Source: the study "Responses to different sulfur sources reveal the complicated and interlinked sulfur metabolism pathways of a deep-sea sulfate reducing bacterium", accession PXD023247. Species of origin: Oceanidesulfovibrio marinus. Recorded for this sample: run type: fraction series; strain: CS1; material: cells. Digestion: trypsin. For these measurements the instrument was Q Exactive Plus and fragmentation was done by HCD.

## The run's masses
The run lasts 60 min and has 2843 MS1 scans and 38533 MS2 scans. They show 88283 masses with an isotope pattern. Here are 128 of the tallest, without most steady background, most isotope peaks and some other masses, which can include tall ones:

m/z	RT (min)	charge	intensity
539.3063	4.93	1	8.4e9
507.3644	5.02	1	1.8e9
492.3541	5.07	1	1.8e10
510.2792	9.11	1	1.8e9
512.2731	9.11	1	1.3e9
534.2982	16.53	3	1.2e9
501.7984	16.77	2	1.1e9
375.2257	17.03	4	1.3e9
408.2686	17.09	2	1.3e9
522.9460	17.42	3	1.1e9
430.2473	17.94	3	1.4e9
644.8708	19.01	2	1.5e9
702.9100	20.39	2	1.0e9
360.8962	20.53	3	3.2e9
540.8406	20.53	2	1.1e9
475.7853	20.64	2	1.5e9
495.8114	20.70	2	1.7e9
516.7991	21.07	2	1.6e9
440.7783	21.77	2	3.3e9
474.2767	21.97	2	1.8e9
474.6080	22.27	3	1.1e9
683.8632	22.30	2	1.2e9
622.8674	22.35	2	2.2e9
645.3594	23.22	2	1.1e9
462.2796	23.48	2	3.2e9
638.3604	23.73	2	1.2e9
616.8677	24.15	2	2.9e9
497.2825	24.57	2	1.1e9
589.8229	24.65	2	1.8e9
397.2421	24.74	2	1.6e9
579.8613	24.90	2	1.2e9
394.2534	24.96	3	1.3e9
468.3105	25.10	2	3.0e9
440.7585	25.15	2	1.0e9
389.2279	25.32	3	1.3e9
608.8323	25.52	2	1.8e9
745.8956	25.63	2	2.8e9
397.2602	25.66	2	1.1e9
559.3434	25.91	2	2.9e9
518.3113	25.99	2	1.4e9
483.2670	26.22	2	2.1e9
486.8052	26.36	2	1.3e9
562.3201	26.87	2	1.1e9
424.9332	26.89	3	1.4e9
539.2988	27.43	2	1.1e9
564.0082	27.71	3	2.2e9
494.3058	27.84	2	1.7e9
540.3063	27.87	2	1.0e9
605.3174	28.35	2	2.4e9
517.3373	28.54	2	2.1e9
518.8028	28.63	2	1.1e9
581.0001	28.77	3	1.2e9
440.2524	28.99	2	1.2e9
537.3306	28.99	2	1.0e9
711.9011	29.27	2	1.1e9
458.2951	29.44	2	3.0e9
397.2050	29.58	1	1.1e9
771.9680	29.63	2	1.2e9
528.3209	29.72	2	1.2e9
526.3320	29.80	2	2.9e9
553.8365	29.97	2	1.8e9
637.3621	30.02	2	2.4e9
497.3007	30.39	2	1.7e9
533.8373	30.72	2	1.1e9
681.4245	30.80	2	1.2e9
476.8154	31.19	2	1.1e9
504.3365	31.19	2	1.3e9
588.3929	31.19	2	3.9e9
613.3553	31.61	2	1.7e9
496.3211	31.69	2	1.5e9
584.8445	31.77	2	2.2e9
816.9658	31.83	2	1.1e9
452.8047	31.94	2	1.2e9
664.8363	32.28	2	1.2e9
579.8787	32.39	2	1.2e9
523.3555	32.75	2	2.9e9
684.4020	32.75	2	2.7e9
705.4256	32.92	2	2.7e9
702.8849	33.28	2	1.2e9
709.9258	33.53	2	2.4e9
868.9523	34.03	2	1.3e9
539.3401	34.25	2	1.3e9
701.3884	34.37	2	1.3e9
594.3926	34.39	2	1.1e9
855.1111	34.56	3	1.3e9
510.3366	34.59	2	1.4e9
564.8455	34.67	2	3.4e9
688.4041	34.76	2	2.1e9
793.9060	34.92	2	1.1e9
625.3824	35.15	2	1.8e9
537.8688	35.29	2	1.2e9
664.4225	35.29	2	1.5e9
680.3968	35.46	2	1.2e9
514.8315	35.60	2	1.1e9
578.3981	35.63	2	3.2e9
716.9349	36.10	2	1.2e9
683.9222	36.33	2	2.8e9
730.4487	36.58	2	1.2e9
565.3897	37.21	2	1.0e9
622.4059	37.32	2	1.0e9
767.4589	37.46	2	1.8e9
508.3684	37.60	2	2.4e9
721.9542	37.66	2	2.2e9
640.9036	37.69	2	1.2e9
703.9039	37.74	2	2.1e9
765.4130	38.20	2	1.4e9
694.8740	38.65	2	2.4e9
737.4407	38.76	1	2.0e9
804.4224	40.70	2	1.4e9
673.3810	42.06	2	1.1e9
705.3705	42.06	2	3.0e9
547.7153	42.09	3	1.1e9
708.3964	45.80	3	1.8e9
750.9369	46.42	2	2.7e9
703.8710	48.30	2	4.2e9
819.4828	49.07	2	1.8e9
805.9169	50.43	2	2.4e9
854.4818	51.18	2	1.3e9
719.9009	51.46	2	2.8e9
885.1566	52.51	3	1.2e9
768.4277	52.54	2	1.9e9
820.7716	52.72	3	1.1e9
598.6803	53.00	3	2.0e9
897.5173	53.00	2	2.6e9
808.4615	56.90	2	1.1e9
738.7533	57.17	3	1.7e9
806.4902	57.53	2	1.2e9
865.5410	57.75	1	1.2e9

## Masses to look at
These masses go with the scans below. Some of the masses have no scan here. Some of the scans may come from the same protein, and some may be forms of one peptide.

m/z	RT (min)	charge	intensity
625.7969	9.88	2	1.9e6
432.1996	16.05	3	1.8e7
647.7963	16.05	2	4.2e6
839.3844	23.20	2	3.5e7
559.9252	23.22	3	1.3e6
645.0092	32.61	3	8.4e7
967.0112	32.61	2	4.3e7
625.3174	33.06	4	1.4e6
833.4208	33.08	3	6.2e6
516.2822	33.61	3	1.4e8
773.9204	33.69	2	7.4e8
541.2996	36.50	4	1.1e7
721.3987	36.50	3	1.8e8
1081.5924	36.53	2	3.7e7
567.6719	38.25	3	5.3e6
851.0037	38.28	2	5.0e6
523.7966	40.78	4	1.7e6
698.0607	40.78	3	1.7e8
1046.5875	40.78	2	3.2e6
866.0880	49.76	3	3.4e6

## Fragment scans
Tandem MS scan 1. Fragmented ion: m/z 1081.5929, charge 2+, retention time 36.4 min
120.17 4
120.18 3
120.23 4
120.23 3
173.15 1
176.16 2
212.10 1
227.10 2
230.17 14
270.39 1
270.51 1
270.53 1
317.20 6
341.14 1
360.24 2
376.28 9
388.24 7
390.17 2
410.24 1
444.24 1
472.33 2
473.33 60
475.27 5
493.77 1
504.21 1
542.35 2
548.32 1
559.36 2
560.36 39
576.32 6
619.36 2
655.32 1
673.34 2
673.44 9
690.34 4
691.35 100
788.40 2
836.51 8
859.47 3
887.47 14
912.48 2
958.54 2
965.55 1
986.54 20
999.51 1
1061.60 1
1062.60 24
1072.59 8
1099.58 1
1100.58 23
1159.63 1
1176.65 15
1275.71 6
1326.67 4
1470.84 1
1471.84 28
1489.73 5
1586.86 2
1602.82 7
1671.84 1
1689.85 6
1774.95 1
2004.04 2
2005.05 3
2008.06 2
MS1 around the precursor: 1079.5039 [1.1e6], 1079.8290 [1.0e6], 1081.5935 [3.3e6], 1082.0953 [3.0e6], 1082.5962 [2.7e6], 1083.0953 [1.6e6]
Annotation: internal NP (212.10), internal PE (227.10), cleaved tag (230.17), b1 (317.20), internal NPE (341.14), a2 (360.24), y1 (376.28), b2 (388.24), internal PEY (390.17), internal PVVN (410.24), y2 (473.33), b3 (475.27), internal NPEY (504.21), y3-18 (542.35), a4 (548.32), y3 (560.36), b4 (576.32), b5-18 (673.34), y4 (673.44), b5 (691.35), b6 (788.40), y5 (836.51), a7 (859.47), b7 (887.47), a8 (958.54), y6 (965.55), b8 (986.54), y7 (1062.60), precursor-18^2 (1072.59), b9 (1100.58), y8-17 (1159.63), y8 (1176.65), y9 (1275.71), b11 (1326.67), y11 (1471.84), b12 (1489.73), y12 (1586.86), b13 (1602.82), b14-18 (1671.84), b14 (1689.85), y14 (1774.95)
Matches:
1. [TMT6plex]-SASTDPVVNPEYISPK[TMT6plex] (confident)
From: Adenylyl-sulfate reductase subunit alpha (DQK91_00230, A0A6P1ZPA3)

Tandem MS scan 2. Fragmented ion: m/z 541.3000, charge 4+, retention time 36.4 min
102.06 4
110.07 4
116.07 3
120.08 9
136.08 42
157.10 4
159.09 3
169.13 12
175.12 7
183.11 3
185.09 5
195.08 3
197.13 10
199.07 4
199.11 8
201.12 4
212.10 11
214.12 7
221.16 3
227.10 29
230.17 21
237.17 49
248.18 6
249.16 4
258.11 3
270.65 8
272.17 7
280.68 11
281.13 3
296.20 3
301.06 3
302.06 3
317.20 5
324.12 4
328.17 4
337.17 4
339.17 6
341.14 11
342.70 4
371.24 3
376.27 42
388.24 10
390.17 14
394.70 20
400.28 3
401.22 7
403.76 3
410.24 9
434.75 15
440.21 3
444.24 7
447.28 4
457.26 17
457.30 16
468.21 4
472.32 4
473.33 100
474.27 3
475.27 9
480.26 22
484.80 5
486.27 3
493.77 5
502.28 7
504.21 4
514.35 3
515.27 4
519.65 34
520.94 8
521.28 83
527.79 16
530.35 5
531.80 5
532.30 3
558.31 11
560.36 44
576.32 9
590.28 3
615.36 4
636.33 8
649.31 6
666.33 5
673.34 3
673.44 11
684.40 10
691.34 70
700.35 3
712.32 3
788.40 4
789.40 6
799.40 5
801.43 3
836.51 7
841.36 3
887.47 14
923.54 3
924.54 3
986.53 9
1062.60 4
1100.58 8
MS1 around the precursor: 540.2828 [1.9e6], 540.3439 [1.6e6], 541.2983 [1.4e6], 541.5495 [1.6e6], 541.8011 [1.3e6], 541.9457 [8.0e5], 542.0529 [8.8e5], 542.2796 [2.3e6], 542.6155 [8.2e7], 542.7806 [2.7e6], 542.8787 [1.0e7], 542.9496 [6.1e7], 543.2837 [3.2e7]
The same neutral mass as scan 1, at another charge and at about the same time. Shared peaks include scan 1's b8, b9, y1, y2, y3, y4, y5 and y7.
Annotation: immonium E (102.06), immonium Y (136.08), internal SP-28 (157.10), internal PV-28 (169.13), internal IS-18 (183.11), internal SP (185.09), internal PV (197.13), internal PE-28 (199.11), internal IS (201.12), internal NP (212.10), internal VN (214.12), internal PE (227.10), cleaved tag (230.17), y2^2 (237.17), y3-17^2 (272.17), y3^2 (280.68), internal PVV (296.20), b1 (317.20), internal NPE (341.14), y1 (376.27), b2 (388.24), internal PEY (390.17), y5-17^2 (410.24), internal VNPE (440.21), a3 (447.28), b3-18 (457.26), y2 (473.33), y6-18^2 (474.27), b3 (475.27), internal NPEY (504.21), y7^2 (531.80), b4-18 (558.31), y3 (560.36), b4 (576.32), internal PEYIS (590.28), internal PVVNPE (636.33), b5-18 (673.34), y4 (673.44), b5 (691.34), b6 (788.40), y5 (836.51), b7 (887.47), b8 (986.53), y7 (1062.60), b9 (1100.58)
Matches:
1. [TMT6plex]-SASTDPVVNPEYISPK[TMT6plex] (confident)
From: Adenylyl-sulfate reductase subunit alpha (DQK91_00230, A0A6P1ZPA3)

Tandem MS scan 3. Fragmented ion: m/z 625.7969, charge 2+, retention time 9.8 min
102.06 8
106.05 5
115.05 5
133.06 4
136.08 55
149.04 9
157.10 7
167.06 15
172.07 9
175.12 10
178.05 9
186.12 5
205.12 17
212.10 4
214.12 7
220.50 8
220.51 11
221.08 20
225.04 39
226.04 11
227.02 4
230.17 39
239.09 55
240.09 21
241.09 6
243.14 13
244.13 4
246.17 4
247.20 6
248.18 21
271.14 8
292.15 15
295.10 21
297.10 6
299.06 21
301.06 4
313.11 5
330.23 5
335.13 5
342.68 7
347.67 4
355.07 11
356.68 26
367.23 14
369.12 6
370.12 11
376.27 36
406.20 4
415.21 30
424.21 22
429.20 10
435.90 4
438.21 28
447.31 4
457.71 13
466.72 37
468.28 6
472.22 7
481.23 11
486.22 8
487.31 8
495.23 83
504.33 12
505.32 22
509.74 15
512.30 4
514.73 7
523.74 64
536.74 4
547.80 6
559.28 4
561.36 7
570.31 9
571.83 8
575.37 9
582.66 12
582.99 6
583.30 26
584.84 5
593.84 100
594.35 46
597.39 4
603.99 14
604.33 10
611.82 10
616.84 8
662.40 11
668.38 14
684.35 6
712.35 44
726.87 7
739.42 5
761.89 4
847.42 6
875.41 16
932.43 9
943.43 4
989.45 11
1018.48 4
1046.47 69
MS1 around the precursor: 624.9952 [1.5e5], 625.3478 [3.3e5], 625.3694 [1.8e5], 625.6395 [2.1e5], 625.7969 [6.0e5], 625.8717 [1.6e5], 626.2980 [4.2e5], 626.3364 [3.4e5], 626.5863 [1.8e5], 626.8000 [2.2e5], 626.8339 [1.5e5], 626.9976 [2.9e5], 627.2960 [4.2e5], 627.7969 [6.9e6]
Annotation: immonium E (102.06), y1 (106.05), immonium Y (136.08), internal GGG (172.07), y2 (205.12), internal GGV (214.12), cleaved tag (230.17), y3-18 (244.13), internal GGGV (271.14), internal YGGG (335.13), b1 (367.23), b5-18^2 (429.20), b5^2 (438.21), b6-18^2 (457.71), b6^2 (466.72), b2 (468.28), b7-18^2 (486.22), b7^2 (495.23), b8-18^2 (514.73), b8^2 (523.74), b3 (583.30), a4 (684.35), b4 (712.35), a5 (847.42), b5 (875.41), b6 (932.43), b7 (989.45), a8 (1018.48), b8 (1046.47)
Matches:
1. [TMT6plex]-HTDEYGGGVS (confident)
From: Adenylyl-sulfate reductase subunit alpha (DQK91_00230, A0A6P1ZPA3)

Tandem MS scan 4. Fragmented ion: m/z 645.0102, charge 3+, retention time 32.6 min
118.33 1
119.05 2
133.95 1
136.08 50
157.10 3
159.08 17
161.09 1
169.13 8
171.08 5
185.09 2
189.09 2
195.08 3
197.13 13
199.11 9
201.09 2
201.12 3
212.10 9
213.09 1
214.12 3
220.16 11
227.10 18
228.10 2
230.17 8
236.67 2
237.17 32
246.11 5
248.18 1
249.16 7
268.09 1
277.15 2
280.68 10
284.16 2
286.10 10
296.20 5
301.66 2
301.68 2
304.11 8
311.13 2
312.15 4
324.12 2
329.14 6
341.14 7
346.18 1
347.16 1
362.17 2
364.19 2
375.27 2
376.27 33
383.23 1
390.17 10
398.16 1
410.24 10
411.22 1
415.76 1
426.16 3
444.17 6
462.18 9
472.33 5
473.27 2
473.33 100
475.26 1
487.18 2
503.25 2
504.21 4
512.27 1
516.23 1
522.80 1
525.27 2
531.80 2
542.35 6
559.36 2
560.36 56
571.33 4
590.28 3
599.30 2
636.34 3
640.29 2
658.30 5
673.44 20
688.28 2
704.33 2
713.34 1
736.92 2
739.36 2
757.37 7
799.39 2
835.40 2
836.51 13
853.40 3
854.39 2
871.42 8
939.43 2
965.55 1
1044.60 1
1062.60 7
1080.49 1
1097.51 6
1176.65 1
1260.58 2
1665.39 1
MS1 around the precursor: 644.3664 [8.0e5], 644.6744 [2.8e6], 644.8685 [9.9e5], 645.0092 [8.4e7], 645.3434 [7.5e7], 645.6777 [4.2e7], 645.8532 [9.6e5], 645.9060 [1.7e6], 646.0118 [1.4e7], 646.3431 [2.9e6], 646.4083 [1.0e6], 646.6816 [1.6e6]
Compared with scan 2, this peptide measures about 229.16 Da lighter. Shared peaks include scan 2's y2, y2^2, y3, y3^2, y4, y5, y7 and y7^2. Moved by the same mass: that scan's b2 to 159.08, b3 to 246.11, b4 to 347.16, b5 to 462.18, b7 to 658.30.
Annotation: immonium Y (136.08), internal SP-28 (157.10), b2 (159.08), internal ST-28 (161.09), internal PV-28 (169.13), internal ST-18 (171.08), internal SP (185.09), internal ST (189.09), internal PV (197.13), internal PE-28 (199.11), internal IS (201.12), internal NP (212.10), internal DP (213.09), internal VN (214.12), internal PE (227.10), b3-18 (228.10), cleaved tag (230.17), y2^2 (237.17), b3 (246.11), internal YI-28 (249.16), internal YI (277.15), y3^2 (280.68), internal STD-18 (286.10), internal PVV (296.20), internal STD (304.11), internal DPV (312.15), b4-18 (329.14), internal NPE (341.14), internal YIS-18 (346.18), b4 (347.16), internal YIS (364.19), y1 (376.27), internal PEY (390.17), internal PVVN (410.24), internal DPVV (411.22), b5-18 (444.17), b5 (462.18), y2 (473.33), internal PEYI (503.25), internal NPEY (504.21), y7-18^2 (522.80), y7^2 (531.80), y3-18 (542.35), y3 (560.36), internal PEYIS (590.28), internal PVVNPE (636.34), b7-18 (640.29), b7 (658.30), y4 (673.44), b8-18 (739.36), b8 (757.37), y5 (836.51), b9-18 (853.40), b9-17 (854.39), b9 (871.42), y6 (965.55), y7-18 (1044.60), y7 (1062.60), b11-17 (1080.49), b11 (1097.51), y8 (1176.65), b12 (1260.58)
Matches:
1. SASTDPVVNPEYISPK[TMT6plex] (confident)
From: Adenylyl-sulfate reductase subunit alpha (DQK91_00230, A0A6P1ZPA3)

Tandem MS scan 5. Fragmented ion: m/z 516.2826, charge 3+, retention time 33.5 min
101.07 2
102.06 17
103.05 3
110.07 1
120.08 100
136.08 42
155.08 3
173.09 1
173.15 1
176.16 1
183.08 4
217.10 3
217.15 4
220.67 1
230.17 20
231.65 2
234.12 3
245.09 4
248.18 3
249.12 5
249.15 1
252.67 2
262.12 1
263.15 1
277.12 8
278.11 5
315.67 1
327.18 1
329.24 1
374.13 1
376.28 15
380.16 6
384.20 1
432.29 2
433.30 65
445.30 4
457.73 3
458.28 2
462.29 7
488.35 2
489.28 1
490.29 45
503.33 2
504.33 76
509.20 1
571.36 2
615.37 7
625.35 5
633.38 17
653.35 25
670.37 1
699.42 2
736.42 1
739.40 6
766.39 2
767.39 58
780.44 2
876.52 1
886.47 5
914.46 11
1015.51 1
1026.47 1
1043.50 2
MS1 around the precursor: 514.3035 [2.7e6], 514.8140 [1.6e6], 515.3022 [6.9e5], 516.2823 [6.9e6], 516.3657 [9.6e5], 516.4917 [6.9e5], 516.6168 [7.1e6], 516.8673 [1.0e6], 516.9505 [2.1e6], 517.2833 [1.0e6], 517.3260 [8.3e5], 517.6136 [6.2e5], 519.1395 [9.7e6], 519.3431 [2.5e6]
Annotation: immonium E (102.06), immonium F (120.08), immonium Y (136.08), y2^2 (217.15), cleaved tag (230.17), internal NF-28 (234.12), internal FE-28 (249.12), y3^2 (252.67), internal NF (262.12), internal FE (277.12), internal YN (278.11), y1 (376.28), y2 (433.30), a2 (462.29), b2 (490.29), y3 (504.33), y4-18 (615.37), a3 (625.35), y4 (633.38), b3 (653.35), a4 (739.40), b4 (767.39), y5 (780.44), a5 (886.47), b5 (914.46), a6 (1015.51), b6-17 (1026.47), b6 (1043.50)
Matches:
1. [TMT6plex]-PYYNFEAGK[TMT6plex] (confident)
From: Adenylyl-sulfate reductase subunit alpha (DQK91_00230, A0A6P1ZPA3)

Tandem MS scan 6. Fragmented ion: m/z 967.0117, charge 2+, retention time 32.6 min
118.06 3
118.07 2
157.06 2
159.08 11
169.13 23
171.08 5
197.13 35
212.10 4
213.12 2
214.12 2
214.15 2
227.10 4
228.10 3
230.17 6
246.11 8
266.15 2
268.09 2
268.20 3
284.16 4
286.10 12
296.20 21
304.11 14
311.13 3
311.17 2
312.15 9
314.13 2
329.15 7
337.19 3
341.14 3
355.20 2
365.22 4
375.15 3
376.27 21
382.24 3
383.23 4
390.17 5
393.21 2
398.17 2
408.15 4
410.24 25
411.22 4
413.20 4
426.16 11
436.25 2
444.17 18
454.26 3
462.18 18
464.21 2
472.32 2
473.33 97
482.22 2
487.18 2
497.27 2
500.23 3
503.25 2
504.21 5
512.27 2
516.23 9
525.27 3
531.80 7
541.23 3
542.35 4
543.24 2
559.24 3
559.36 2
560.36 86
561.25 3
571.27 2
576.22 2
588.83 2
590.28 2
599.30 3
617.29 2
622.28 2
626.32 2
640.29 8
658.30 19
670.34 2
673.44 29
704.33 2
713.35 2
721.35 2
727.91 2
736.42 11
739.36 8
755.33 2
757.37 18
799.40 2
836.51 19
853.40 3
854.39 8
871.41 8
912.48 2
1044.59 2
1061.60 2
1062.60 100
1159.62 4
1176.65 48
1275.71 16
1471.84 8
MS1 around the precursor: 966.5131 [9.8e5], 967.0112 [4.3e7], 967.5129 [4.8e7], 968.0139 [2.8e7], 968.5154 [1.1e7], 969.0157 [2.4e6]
The same neutral mass as scan 4, in a different charge state and at about the same time. Recurring here: scan 4's b9, y1, y2, y3, y4, y5, y7 and y8.
Annotation: b2 (159.08), internal PV-28 (169.13), internal PV (197.13), internal NP (212.10), internal VN (214.12), internal PE (227.10), b3-18 (228.10), cleaved tag (230.17), b3 (246.11), internal STD-18 (286.10), internal PVV (296.20), internal STD (304.11), internal VNP (311.17), internal DPV (312.15), internal TDP (314.13), b4-18 (329.15), internal NPE (341.14), internal ASTD (375.15), y1 (376.27), internal PEY (390.17), internal PVVN (410.24), internal DPVV (411.22), internal TDPV (413.20), b5-18 (444.17), b5 (462.18), y2 (473.33), internal PEYI (503.25), internal NPEY (504.21), b6-18 (541.23), y3-18 (542.35), b6 (559.24), y3 (560.36), y8^2 (588.83), internal PEYIS (590.28), b7-18 (640.29), b7 (658.30), y4 (673.44), y11-17^2 (727.91), y11^2 (736.42), b8-18 (739.36), b8 (757.37), y5 (836.51), b9-18 (853.40), b9-17 (854.39), b9 (871.41), y7-18 (1044.59), y7 (1062.60), y8-17 (1159.62), y8 (1176.65), y9 (1275.71), y11 (1471.84)
Matches:
1. SASTDPVVNPEYISPK[TMT6plex] (confident)
From: Adenylyl-sulfate reductase subunit alpha (DQK91_00230, A0A6P1ZPA3)

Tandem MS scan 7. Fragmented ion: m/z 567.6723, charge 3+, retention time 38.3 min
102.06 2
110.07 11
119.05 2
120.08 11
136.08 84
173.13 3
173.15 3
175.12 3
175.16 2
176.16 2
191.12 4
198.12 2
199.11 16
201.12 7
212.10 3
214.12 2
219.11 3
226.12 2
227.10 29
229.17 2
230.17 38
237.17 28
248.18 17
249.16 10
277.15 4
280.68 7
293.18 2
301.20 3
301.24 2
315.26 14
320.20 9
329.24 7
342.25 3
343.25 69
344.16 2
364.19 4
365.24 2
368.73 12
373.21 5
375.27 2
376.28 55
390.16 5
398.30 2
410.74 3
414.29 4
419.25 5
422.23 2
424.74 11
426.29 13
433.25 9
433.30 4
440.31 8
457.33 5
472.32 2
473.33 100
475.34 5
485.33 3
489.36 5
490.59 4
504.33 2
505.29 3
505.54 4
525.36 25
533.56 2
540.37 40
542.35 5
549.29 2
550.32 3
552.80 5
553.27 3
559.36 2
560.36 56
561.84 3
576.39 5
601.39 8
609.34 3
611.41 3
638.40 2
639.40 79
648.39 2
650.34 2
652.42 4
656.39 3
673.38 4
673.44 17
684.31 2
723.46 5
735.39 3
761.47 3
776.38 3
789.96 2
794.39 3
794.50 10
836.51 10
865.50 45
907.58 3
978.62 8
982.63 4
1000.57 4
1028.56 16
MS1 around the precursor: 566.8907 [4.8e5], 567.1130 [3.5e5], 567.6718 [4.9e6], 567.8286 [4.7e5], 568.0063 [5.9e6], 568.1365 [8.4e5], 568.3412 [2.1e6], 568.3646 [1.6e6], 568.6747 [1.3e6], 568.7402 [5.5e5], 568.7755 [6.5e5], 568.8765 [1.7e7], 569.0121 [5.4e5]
Relative to scan 4, this peptide measures about 232.01 Da lighter. The peaks in common include scan 4's y1, y2, y2^2, y3, y3^2, y4 and y5. Shifted by that mass: scan 4's b7 to 426.29 (b2 here), b8 to 525.36 (b3 here), b9 to 639.40 (b4 here), b11 to 865.50 (b6 here), b12 to 1028.56 (b7 here).
Annotation: immonium E (102.06), immonium Y (136.08), internal IS-28 (173.13), internal PE-28 (199.11), internal IS (201.12), internal NP (212.10), internal VN (214.12), internal PE (227.10), cleaved tag (230.17), y2^2 (237.17), internal YI-28 (249.16), internal YI (277.15), y3^2 (280.68), internal YIS (364.19), y1 (376.28), internal PEY (390.16), a2 (398.30), b2 (426.29), y2 (473.33), b3 (525.36), y3-18 (542.35), y3 (560.36), a4 (611.41), b4 (639.40), y4 (673.44), y5 (836.51), b6 (865.50), a7 (1000.57), b7 (1028.56)
Matches:
1. [TMT6plex]-PVVNPEYISPK[TMT6plex] (confident)
From: Adenylyl-sulfate reductase subunit alpha (DQK91_00230, A0A6P1ZPA3)

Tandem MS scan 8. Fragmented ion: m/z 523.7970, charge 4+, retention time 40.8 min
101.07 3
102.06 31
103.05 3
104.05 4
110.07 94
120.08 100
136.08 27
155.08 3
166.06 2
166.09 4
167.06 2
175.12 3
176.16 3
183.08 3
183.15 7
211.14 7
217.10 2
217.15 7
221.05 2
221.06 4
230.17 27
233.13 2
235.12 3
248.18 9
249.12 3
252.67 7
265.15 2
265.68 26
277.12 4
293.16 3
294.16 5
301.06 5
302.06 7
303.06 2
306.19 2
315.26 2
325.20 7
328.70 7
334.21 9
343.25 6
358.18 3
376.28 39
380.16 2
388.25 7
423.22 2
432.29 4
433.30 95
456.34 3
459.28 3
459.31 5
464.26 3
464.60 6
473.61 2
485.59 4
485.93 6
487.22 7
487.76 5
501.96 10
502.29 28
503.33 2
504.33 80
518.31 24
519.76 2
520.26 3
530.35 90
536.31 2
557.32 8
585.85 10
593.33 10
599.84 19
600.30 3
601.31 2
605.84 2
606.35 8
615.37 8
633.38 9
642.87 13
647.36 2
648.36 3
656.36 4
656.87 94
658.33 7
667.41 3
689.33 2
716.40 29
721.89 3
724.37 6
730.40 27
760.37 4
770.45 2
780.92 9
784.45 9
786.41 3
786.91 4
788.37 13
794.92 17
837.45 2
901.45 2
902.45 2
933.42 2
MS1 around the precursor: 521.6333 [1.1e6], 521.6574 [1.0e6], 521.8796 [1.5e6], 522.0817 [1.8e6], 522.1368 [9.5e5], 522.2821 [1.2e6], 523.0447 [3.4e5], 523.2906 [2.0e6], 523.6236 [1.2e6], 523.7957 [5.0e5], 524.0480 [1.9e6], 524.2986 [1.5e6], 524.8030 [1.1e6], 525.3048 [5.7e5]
Relative to scan 5, the neutral mass is about 545.33 Da heavier. The peaks in common include that scan's y1, y2, y2^2, y3, y3^2 and y4.
Annotation: immonium E (102.06), immonium F (120.08), immonium Y (136.08), y2^2 (217.15), cleaved tag (230.17), internal FE-28 (249.12), y3^2 (252.67), internal FE (277.12), a1 (315.26), b1 (343.25), y1 (376.28), b4^2 (388.25), y2 (433.30), b2 (456.34), y3 (504.33), b6^2 (518.31), b7^2 (599.84), y4-18 (615.37), y4 (633.38), b8-17^2 (648.36), b8^2 (656.87), b9-17^2 (721.89), b9^2 (730.40), b10-17^2 (786.41), b10-17^2 iso1 (786.91), b10^2 (794.92)
Matches:
1. [TMT6plex]-LIYRPYYNFEAGK[TMT6plex] (confident)
From: Adenylyl-sulfate reductase subunit alpha (DQK91_00230, A0A6P1ZPA3)

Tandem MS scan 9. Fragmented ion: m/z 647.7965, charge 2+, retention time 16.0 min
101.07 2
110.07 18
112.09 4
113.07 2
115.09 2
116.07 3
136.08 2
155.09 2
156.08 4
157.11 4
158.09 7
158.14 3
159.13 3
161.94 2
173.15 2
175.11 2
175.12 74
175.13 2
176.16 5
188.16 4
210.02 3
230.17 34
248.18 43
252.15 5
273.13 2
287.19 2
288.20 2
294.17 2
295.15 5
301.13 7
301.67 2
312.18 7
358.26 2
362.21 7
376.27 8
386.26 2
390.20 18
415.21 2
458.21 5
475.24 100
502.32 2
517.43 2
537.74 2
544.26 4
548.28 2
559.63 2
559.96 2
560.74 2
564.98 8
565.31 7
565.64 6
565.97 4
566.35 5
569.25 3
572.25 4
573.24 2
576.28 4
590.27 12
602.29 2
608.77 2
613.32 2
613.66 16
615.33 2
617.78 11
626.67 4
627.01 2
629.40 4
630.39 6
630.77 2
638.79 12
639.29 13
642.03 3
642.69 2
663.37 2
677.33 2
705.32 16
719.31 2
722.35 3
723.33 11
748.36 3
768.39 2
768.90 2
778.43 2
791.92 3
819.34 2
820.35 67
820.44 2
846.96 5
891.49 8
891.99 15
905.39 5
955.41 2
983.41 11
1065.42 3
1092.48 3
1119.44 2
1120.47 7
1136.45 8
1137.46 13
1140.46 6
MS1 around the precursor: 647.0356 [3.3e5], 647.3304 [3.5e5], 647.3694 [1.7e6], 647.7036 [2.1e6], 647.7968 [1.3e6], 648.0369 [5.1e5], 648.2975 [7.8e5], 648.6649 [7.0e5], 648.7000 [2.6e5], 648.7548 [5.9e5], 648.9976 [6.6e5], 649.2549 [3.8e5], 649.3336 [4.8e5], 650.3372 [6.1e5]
Annotation: immonium H (110.07), immonium R-17 (112.09), immonium Y (136.08), y1-18 (157.11), y1-17 (158.09), y1 (175.12), cleaved tag (230.17), internal YH-28 (273.13), y2-18 (294.17), y2-17 (295.15), internal YH (301.13), y2 (312.18), a1 (362.21), b1 (390.20), y3-17 (458.21), y3 (475.24), a2 (548.28), b6^2 (560.74), y4-18 (572.25), y4-17 (573.24), b2 (576.28), y4 (590.27), precursor-18^2 (638.79), precursor-17^2 (639.29), a3 (677.33), b3 (705.32), y5 (719.31), b4 (820.35), y6 (905.39), b5 (983.41), a6 (1092.48), b6 (1120.47)
Matches:
1. [TMT6plex]-C[Carbamidomethyl]WEN[Deamidated]YHR (confident)
From: Adenylyl-sulfate reductase subunit alpha (DQK91_00230, A0A6P1ZPA3)

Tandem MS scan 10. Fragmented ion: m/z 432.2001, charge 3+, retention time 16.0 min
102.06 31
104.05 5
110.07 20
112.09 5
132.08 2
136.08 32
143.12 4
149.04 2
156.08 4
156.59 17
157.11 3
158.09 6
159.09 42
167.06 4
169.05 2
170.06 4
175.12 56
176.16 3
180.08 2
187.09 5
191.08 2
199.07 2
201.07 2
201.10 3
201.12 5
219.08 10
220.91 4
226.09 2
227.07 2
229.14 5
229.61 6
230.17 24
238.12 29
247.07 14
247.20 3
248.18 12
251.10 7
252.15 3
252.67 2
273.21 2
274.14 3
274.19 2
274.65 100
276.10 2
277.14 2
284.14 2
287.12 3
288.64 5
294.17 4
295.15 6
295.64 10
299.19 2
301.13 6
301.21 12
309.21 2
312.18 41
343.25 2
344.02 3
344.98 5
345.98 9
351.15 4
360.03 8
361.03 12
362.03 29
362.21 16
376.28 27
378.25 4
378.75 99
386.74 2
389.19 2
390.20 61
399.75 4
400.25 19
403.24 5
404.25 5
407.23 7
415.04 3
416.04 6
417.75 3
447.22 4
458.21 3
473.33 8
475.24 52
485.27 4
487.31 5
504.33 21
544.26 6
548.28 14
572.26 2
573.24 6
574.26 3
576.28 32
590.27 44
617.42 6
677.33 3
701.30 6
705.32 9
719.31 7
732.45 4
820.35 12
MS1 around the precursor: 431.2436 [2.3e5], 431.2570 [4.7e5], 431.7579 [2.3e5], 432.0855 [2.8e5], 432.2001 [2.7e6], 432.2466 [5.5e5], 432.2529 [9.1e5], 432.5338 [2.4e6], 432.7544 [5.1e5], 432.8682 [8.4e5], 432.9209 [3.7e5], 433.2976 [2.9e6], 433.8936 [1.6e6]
Same neutral mass as scan 9, in a different charge state and at about the same time. Recurring here: scan 9's b2, b3, b4, y1, y2, y3, y4 and y5.
Annotation: immonium E (102.06), immonium H (110.07), immonium R-17 (112.09), immonium Y (136.08), y2^2 (156.59), y1-18 (157.11), y1-17 (158.09), immonium W (159.09), y1 (175.12), y3-17^2 (229.61), cleaved tag (230.17), y3^2 (238.12), y4-17^2 (287.12), y2-18 (294.17), y2-17 (295.15), y4^2 (295.64), internal YH (301.13), y2 (312.18), y5-18^2 (351.15), a1 (362.21), b1 (390.20), y3-17 (458.21), y3 (475.24), a2 (548.28), y4-18 (572.26), y4-17 (573.24), b2 (576.28), y4 (590.27), a3 (677.33), y5-18 (701.30), b3 (705.32), y5 (719.31), b4 (820.35)
Matches:
1. [TMT6plex]-C[Carbamidomethyl]WEN[Deamidated]YHR (confident)
From: Adenylyl-sulfate reductase subunit alpha (DQK91_00230, A0A6P1ZPA3)

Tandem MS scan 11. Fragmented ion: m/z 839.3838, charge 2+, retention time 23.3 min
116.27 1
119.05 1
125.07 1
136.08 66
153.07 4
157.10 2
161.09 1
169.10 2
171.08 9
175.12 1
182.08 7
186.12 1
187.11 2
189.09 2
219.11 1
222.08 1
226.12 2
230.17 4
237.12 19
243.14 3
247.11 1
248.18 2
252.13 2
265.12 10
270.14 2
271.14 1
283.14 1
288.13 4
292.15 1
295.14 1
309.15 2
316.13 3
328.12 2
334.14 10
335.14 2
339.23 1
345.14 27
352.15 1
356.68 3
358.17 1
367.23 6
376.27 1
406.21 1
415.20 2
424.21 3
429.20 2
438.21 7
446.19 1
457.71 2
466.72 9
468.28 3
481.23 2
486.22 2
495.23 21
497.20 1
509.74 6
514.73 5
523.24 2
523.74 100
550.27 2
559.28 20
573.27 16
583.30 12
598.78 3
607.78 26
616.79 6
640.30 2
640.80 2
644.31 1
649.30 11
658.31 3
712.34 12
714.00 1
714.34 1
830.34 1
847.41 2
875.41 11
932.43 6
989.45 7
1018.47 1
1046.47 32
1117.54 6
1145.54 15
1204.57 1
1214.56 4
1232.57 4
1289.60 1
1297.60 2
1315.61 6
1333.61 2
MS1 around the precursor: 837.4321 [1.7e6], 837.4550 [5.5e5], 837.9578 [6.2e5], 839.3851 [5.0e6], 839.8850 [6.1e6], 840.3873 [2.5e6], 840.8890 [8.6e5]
Compared with scan 3, the neutral mass is about 427.17 Da heavier. Shared peaks include that scan's b4, b5, b6, b6^2, b7, b7^2, b8 and b8^2.
Annotation: immonium Y (136.08), internal GV (157.10), internal ST-28 (161.09), internal VS-18 (169.10), internal ST-18 (171.08), y1 (182.08), internal VS (187.11), internal ST (189.09), cleaved tag (230.17), internal TY-28 (237.12), internal TY-18 (247.11), internal TY (265.12), internal GGGV (271.14), internal STY-18 (334.14), a1 (339.23), y2 (345.14), internal STY (352.15), b1 (367.23), y3 (446.19), b6-18^2 (457.71), b6^2 (466.72), b2 (468.28), b7-18^2 (486.22), b7^2 (495.23), b8-18^2 (514.73), b8^2 (523.74), b9^2 (573.27), b3 (583.30), b10-18^2 (607.78), b10^2 (616.79), b11-18^2 (658.31), b4 (712.34), a5 (847.41), b5 (875.41), b6 (932.43), b7 (989.45), a8 (1018.47), b8 (1046.47), a9 (1117.54), b9 (1145.54), a10 (1204.57), b10-18 (1214.56), b10 (1232.57), b11-18 (1315.61), b11 (1333.61)
Matches:
1. [TMT6plex]-HTDEYGGGVSTYY (confident)
From: Adenylyl-sulfate reductase subunit alpha (DQK91_00230, A0A6P1ZPA3)

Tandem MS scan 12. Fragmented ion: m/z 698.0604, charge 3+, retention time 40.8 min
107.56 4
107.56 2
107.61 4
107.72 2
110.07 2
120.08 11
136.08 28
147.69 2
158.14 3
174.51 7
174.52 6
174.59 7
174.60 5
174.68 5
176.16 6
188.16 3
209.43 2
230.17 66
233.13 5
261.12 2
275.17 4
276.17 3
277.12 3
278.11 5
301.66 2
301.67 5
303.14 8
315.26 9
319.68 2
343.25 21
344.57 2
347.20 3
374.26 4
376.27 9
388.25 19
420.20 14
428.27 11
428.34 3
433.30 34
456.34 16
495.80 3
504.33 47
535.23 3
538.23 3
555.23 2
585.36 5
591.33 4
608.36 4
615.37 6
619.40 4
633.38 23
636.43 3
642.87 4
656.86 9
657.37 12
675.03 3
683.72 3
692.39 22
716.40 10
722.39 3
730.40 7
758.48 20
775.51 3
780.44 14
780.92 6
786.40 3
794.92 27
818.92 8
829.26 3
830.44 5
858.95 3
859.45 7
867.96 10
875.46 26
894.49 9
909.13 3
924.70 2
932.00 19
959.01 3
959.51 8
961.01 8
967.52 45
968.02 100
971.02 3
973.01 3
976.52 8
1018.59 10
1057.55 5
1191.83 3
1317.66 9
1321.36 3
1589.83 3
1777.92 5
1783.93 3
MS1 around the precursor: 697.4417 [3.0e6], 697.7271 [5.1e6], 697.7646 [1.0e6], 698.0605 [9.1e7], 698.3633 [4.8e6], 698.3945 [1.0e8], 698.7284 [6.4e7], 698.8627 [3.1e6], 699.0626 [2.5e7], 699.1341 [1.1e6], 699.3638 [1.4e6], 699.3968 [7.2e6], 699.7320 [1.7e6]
Same neutral mass as scan 8, at another charge and at about the same time. Recurring here: scan 8's b4^2, b8^2, b9^2, b10^2, y1, y2, y3 and y4.
Annotation: immonium F (120.08), immonium Y (136.08), cleaved tag (230.17), internal PY-28 (233.13), internal PY (261.12), internal FE (277.12), internal YN (278.11), a1 (315.26), b1 (343.25), y1 (376.27), b4^2 (388.25), b5-17^2 (428.27), a2 (428.34), y2 (433.30), b2 (456.34), y3 (504.33), internal PYYN (538.23), b7-17^2 (591.33), y4-18 (615.37), b3 (619.40), y4 (633.38), b8^2 (656.86), b8^2 iso1 (657.37), precursor-17^3 (692.39), b9^2 (730.40), b4-17 (758.48), b4 (775.51), y5 (780.44), b10-17^2 (786.40), b10^2 (794.92), y11^2 (818.92), b11^2 (830.44), b12^2 (858.95), y12^2 (875.46), y6 (894.49), b6-17 (1018.59), y7 (1057.55), y9 (1317.66)
Matches:
1. [TMT6plex]-LIYRPYYNFEAGK[TMT6plex] (confident)
From: Adenylyl-sulfate reductase subunit alpha (DQK91_00230, A0A6P1ZPA3)

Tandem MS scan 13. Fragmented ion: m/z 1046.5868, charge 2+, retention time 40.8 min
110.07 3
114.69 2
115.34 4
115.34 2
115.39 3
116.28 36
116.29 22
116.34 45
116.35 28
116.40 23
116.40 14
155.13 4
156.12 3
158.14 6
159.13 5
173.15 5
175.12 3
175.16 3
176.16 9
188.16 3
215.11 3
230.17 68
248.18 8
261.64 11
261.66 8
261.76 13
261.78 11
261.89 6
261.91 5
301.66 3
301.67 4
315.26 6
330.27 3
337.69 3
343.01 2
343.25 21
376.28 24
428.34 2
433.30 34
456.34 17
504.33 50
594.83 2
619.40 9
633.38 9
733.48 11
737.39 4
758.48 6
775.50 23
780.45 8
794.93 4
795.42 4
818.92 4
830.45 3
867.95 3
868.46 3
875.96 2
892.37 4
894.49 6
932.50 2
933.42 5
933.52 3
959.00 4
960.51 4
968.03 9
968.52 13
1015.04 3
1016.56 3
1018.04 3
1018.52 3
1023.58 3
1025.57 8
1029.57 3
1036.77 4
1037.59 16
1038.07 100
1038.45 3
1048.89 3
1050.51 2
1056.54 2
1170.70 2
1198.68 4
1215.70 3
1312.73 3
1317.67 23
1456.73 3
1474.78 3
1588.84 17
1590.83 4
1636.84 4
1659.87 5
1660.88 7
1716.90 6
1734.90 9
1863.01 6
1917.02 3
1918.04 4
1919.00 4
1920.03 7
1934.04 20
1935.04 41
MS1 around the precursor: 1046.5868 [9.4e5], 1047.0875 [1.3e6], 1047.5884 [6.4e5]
The same neutral mass as scan 8, in a different charge state and at about the same time. Shared peaks include that scan's b1, b2, b10^2, y1, y2, y3 and y4.
Annotation: cleaved tag (230.17), a1 (315.26), b1 (343.25), y1 (376.28), a2 (428.34), y2 (433.30), b2 (456.34), y3 (504.33), b3 (619.40), y4 (633.38), y10^2 (737.39), b4-17 (758.48), b4 (775.50), y5 (780.45), b10^2 (794.93), b10^2 iso1 (795.42), y11^2 (818.92), b11^2 (830.45), y6 (894.49), precursor-18^2 (1037.59), precursor-17^2 (1038.07), b7 (1198.68), b8 (1312.73), y9 (1317.67), b10 (1588.84), y11 (1636.84), b11 (1659.87), b11 iso1 (1660.88), b12 (1716.90)
Matches:
1. [TMT6plex]-LIYRPYYNFEAGK[TMT6plex] (confident)
From: Adenylyl-sulfate reductase subunit alpha (DQK91_00230, A0A6P1ZPA3)

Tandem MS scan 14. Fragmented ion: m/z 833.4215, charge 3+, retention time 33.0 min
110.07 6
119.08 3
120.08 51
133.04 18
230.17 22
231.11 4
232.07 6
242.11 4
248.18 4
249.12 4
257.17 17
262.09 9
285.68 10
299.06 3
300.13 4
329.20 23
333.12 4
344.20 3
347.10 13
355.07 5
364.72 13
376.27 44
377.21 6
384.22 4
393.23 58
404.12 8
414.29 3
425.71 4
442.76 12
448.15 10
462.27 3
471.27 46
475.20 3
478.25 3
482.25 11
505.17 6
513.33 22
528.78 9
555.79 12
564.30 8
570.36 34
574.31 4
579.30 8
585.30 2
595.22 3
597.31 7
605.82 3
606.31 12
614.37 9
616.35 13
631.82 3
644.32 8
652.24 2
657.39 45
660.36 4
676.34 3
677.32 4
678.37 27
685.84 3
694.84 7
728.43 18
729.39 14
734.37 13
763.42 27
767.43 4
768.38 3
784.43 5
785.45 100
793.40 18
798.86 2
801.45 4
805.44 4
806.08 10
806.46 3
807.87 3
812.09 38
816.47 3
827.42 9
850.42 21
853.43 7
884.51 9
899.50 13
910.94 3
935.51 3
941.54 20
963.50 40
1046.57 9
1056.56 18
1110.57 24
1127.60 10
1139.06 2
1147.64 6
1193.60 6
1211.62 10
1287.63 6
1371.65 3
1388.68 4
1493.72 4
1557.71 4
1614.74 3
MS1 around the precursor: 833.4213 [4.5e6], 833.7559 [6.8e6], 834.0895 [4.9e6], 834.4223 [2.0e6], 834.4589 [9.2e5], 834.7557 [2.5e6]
Annotation: immonium H (110.07), immonium F (120.08), immonium C(cam) (133.04), cleaved tag (230.17), internal FT-18 (231.11), internal C[Carbamidomethyl]A (232.07), internal FT (249.12), y2^2 (257.17), internal TC[Carbamidomethyl] (262.09), y3^2 (285.68), y4^2 (329.20), internal TC[Carbamidomethyl]A (333.12), internal C[Carbamidomethyl]AD (347.10), y5^2 (364.72), y1 (376.27), b1 (377.21), y6-18^2 (384.22), y6^2 (393.23), internal C[Carbamidomethyl]ADG (404.12), y7^2 (442.76), internal TC[Carbamidomethyl]AD (448.15), y8-18^2 (462.27), y8^2 (471.27), b2 (478.25), y2 (513.33), y9^2 (528.78), y10-17^2 (555.79), y10^2 (564.30), y3 (570.36), b3 (579.30), b4-64 (614.37), y11^2 (644.32), y4 (657.39), b4-18 (660.36), b4 (678.37), y12-18^2 (685.84), y12^2 (694.84), y5 (728.43), b5-64 (729.39), y6-18 (767.43), y13^2 (768.38), y6 (785.45), b5 (793.40), precursor-64^3 (812.09), precursor-18^3 (827.42), b6 (850.42), y15^2 (853.43), y7 (884.51), b7-64 (899.50), y16^2 (910.94), a7 (935.51), y8 (941.54), b7 (963.50), b8-64 (1046.57), y9 (1056.56), b8 (1110.57), y10 (1127.60), b9-18 (1193.60), b9 (1211.62), y11 (1287.63), b10 (1371.65), y12 (1388.68), b12-64 (1493.72), b12 (1557.71), b13 (1614.74)
Matches:
1. [TMT6plex]-M[Oxidation]TTVN[Deamidated]GLFTC[Carbamidomethyl]ADGVGASGHK[TMT6plex] (confident)
From: Adenylyl-sulfate reductase subunit alpha (DQK91_00230, A0A6P1ZPA3)

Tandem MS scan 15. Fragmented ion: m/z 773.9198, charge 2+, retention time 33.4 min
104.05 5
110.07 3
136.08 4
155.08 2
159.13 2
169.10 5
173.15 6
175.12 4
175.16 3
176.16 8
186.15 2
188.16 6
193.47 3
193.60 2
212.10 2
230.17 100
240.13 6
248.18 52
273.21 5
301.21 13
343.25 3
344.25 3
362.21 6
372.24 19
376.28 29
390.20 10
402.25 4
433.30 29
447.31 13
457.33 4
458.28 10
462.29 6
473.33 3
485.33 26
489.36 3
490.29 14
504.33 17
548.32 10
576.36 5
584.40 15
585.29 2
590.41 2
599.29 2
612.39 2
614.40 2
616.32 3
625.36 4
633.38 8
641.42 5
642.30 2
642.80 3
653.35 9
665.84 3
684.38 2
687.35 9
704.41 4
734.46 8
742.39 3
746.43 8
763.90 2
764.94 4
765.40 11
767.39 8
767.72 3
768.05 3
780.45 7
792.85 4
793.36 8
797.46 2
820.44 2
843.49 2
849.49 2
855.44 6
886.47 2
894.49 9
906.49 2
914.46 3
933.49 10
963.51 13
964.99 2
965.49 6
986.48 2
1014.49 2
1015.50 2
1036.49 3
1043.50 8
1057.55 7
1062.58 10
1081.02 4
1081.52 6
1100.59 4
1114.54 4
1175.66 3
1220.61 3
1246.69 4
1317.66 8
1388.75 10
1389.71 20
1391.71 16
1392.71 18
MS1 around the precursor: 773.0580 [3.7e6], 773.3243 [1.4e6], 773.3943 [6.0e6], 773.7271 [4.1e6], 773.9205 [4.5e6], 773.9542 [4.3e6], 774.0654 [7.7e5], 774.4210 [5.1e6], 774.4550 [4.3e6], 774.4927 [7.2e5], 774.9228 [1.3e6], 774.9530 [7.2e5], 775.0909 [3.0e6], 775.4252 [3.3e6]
The same neutral mass as scan 5, in a different charge state and at about the same time. Shared peaks include that scan's b4, b5, b6, y1, y2, y3, y4 and y5.
Annotation: immonium Y (136.08), cleaved tag (230.17), y1 (376.28), y2 (433.30), a2 (462.29), b2 (490.29), y3 (504.33), a3 (625.36), y4 (633.38), b3 (653.35), precursor-17^2 (765.40), b4 (767.39), y5 (780.45), a5 (886.47), y6 (894.49), b5 (914.46), a6 (1015.50), b6 (1043.50), y7 (1057.55), b7 (1114.54), y8 (1220.61)
Matches:
1. [TMT6plex]-PYYNFEAGK[TMT6plex] (confident)
From: Adenylyl-sulfate reductase subunit alpha (DQK91_00230, A0A6P1ZPA3)

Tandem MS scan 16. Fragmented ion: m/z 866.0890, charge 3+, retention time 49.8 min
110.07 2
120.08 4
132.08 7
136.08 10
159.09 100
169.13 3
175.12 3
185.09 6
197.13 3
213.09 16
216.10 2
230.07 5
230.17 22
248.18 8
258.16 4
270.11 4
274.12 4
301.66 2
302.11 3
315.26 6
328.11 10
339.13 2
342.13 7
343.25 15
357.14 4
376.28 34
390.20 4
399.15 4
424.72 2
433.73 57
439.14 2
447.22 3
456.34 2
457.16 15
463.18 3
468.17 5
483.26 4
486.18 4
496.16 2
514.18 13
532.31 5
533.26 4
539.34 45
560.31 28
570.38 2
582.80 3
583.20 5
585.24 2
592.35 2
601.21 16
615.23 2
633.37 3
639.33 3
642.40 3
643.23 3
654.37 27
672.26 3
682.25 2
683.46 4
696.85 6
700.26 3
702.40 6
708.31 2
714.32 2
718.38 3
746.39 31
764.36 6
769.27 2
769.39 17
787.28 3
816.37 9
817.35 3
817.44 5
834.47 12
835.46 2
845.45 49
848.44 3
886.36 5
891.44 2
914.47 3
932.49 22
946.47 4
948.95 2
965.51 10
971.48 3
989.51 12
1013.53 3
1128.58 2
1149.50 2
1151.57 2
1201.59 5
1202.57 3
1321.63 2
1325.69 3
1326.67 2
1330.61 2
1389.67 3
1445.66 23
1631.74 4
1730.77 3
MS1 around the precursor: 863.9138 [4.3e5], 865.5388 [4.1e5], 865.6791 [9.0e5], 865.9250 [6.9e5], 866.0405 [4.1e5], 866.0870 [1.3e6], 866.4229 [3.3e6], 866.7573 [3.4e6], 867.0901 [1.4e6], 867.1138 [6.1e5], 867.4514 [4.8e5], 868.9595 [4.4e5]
Annotation: immonium Y (136.08), immonium W (159.09), internal VP-28 (169.13), internal PD-28 (185.09), internal VP (197.13), internal PD (213.09), cleaved tag (230.17), internal GPD (270.11), internal DW-28 (274.12), internal DW (302.11), internal PDD (328.11), internal PDE (342.13), internal SGPD (357.14), y1 (376.28), b1 (390.20), internal GPDE (399.15), y5-18^2 (424.72), y5^2 (433.73), b2 (447.22), internal PDED (457.16), y6^2 (483.26), a3 (532.31), y2 (539.34), b3 (560.31), internal PDEDW (643.23), y3 (654.37), b4 (746.39), y4 (769.39), b5 (845.45), y5-18 (848.44), b6-18 (914.47), b6 (932.49), y6 (965.51), b7 (989.51), b9 (1201.59), b11 (1445.66), b12 (1631.74)
Matches:
1. [TMT6plex]-C[Carbamidomethyl]GIWVSGPDEDWVPDDYK[TMT6plex] (confident)
From: Adenylyl-sulfate reductase subunit alpha (DQK91_00230, A0A6P1ZPA3)

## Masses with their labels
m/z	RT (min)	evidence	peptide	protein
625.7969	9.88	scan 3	[TMT6plex]-HTDEYGGGVS	Adenylyl-sulfate reductase subunit alpha (A0A6P1ZPA3)
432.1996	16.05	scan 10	[TMT6plex]-C[Carbamidomethyl]WEN[Deamidated]YHR	Adenylyl-sulfate reductase subunit alpha (A0A6P1ZPA3)
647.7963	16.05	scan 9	[TMT6plex]-C[Carbamidomethyl]WEN[Deamidated]YHR	Adenylyl-sulfate reductase subunit alpha (A0A6P1ZPA3)
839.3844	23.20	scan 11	[TMT6plex]-HTDEYGGGVSTYY	Adenylyl-sulfate reductase subunit alpha (A0A6P1ZPA3)
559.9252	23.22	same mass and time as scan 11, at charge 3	[TMT6plex]-HTDEYGGGVSTYY	Adenylyl-sulfate reductase subunit alpha (A0A6P1ZPA3)
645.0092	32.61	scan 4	SASTDPVVNPEYISPK[TMT6plex]	Adenylyl-sulfate reductase subunit alpha (A0A6P1ZPA3)
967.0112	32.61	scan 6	SASTDPVVNPEYISPK[TMT6plex]	Adenylyl-sulfate reductase subunit alpha (A0A6P1ZPA3)
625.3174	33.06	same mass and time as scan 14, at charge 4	[TMT6plex]-M[Oxidation]TTVN[Deamidated]GLFTC[Carbamidomethyl]ADGVGASGHK[TMT6plex]	Adenylyl-sulfate reductase subunit alpha (A0A6P1ZPA3)
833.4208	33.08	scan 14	[TMT6plex]-M[Oxidation]TTVN[Deamidated]GLFTC[Carbamidomethyl]ADGVGASGHK[TMT6plex]	Adenylyl-sulfate reductase subunit alpha (A0A6P1ZPA3)
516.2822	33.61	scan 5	[TMT6plex]-PYYNFEAGK[TMT6plex]	Adenylyl-sulfate reductase subunit alpha (A0A6P1ZPA3)
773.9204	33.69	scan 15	[TMT6plex]-PYYNFEAGK[TMT6plex]	Adenylyl-sulfate reductase subunit alpha (A0A6P1ZPA3)
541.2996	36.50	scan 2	[TMT6plex]-SASTDPVVNPEYISPK[TMT6plex]	Adenylyl-sulfate reductase subunit alpha (A0A6P1ZPA3)
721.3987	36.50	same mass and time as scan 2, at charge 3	[TMT6plex]-SASTDPVVNPEYISPK[TMT6plex]	Adenylyl-sulfate reductase subunit alpha (A0A6P1ZPA3)
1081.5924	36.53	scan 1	[TMT6plex]-SASTDPVVNPEYISPK[TMT6plex]	Adenylyl-sulfate reductase subunit alpha (A0A6P1ZPA3)
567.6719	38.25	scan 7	[TMT6plex]-PVVNPEYISPK[TMT6plex]	Adenylyl-sulfate reductase subunit alpha (A0A6P1ZPA3)
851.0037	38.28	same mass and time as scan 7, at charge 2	[TMT6plex]-PVVNPEYISPK[TMT6plex]	Adenylyl-sulfate reductase subunit alpha (A0A6P1ZPA3)
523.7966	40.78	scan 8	[TMT6plex]-LIYRPYYNFEAGK[TMT6plex]	Adenylyl-sulfate reductase subunit alpha (A0A6P1ZPA3)
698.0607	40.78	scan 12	[TMT6plex]-LIYRPYYNFEAGK[TMT6plex]	Adenylyl-sulfate reductase subunit alpha (A0A6P1ZPA3)
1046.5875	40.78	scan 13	[TMT6plex]-LIYRPYYNFEAGK[TMT6plex]	Adenylyl-sulfate reductase subunit alpha (A0A6P1ZPA3)
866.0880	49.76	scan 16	[TMT6plex]-C[Carbamidomethyl]GIWVSGPDEDWVPDDYK[TMT6plex]	Adenylyl-sulfate reductase subunit alpha (A0A6P1ZPA3)

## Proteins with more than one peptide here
- Scans 1, 2, 3, 4, 5, 6, 7, 8, 9, 10, 11, 12, 13, 14, 15 and 16: 9 peptides of Adenylyl-sulfate reductase subunit alpha (DQK91_00230, A0A6P1ZPA3). These scans cover residues 422-439, 451-470, 510-538, 547-559 and 594-600 of its 664 residues.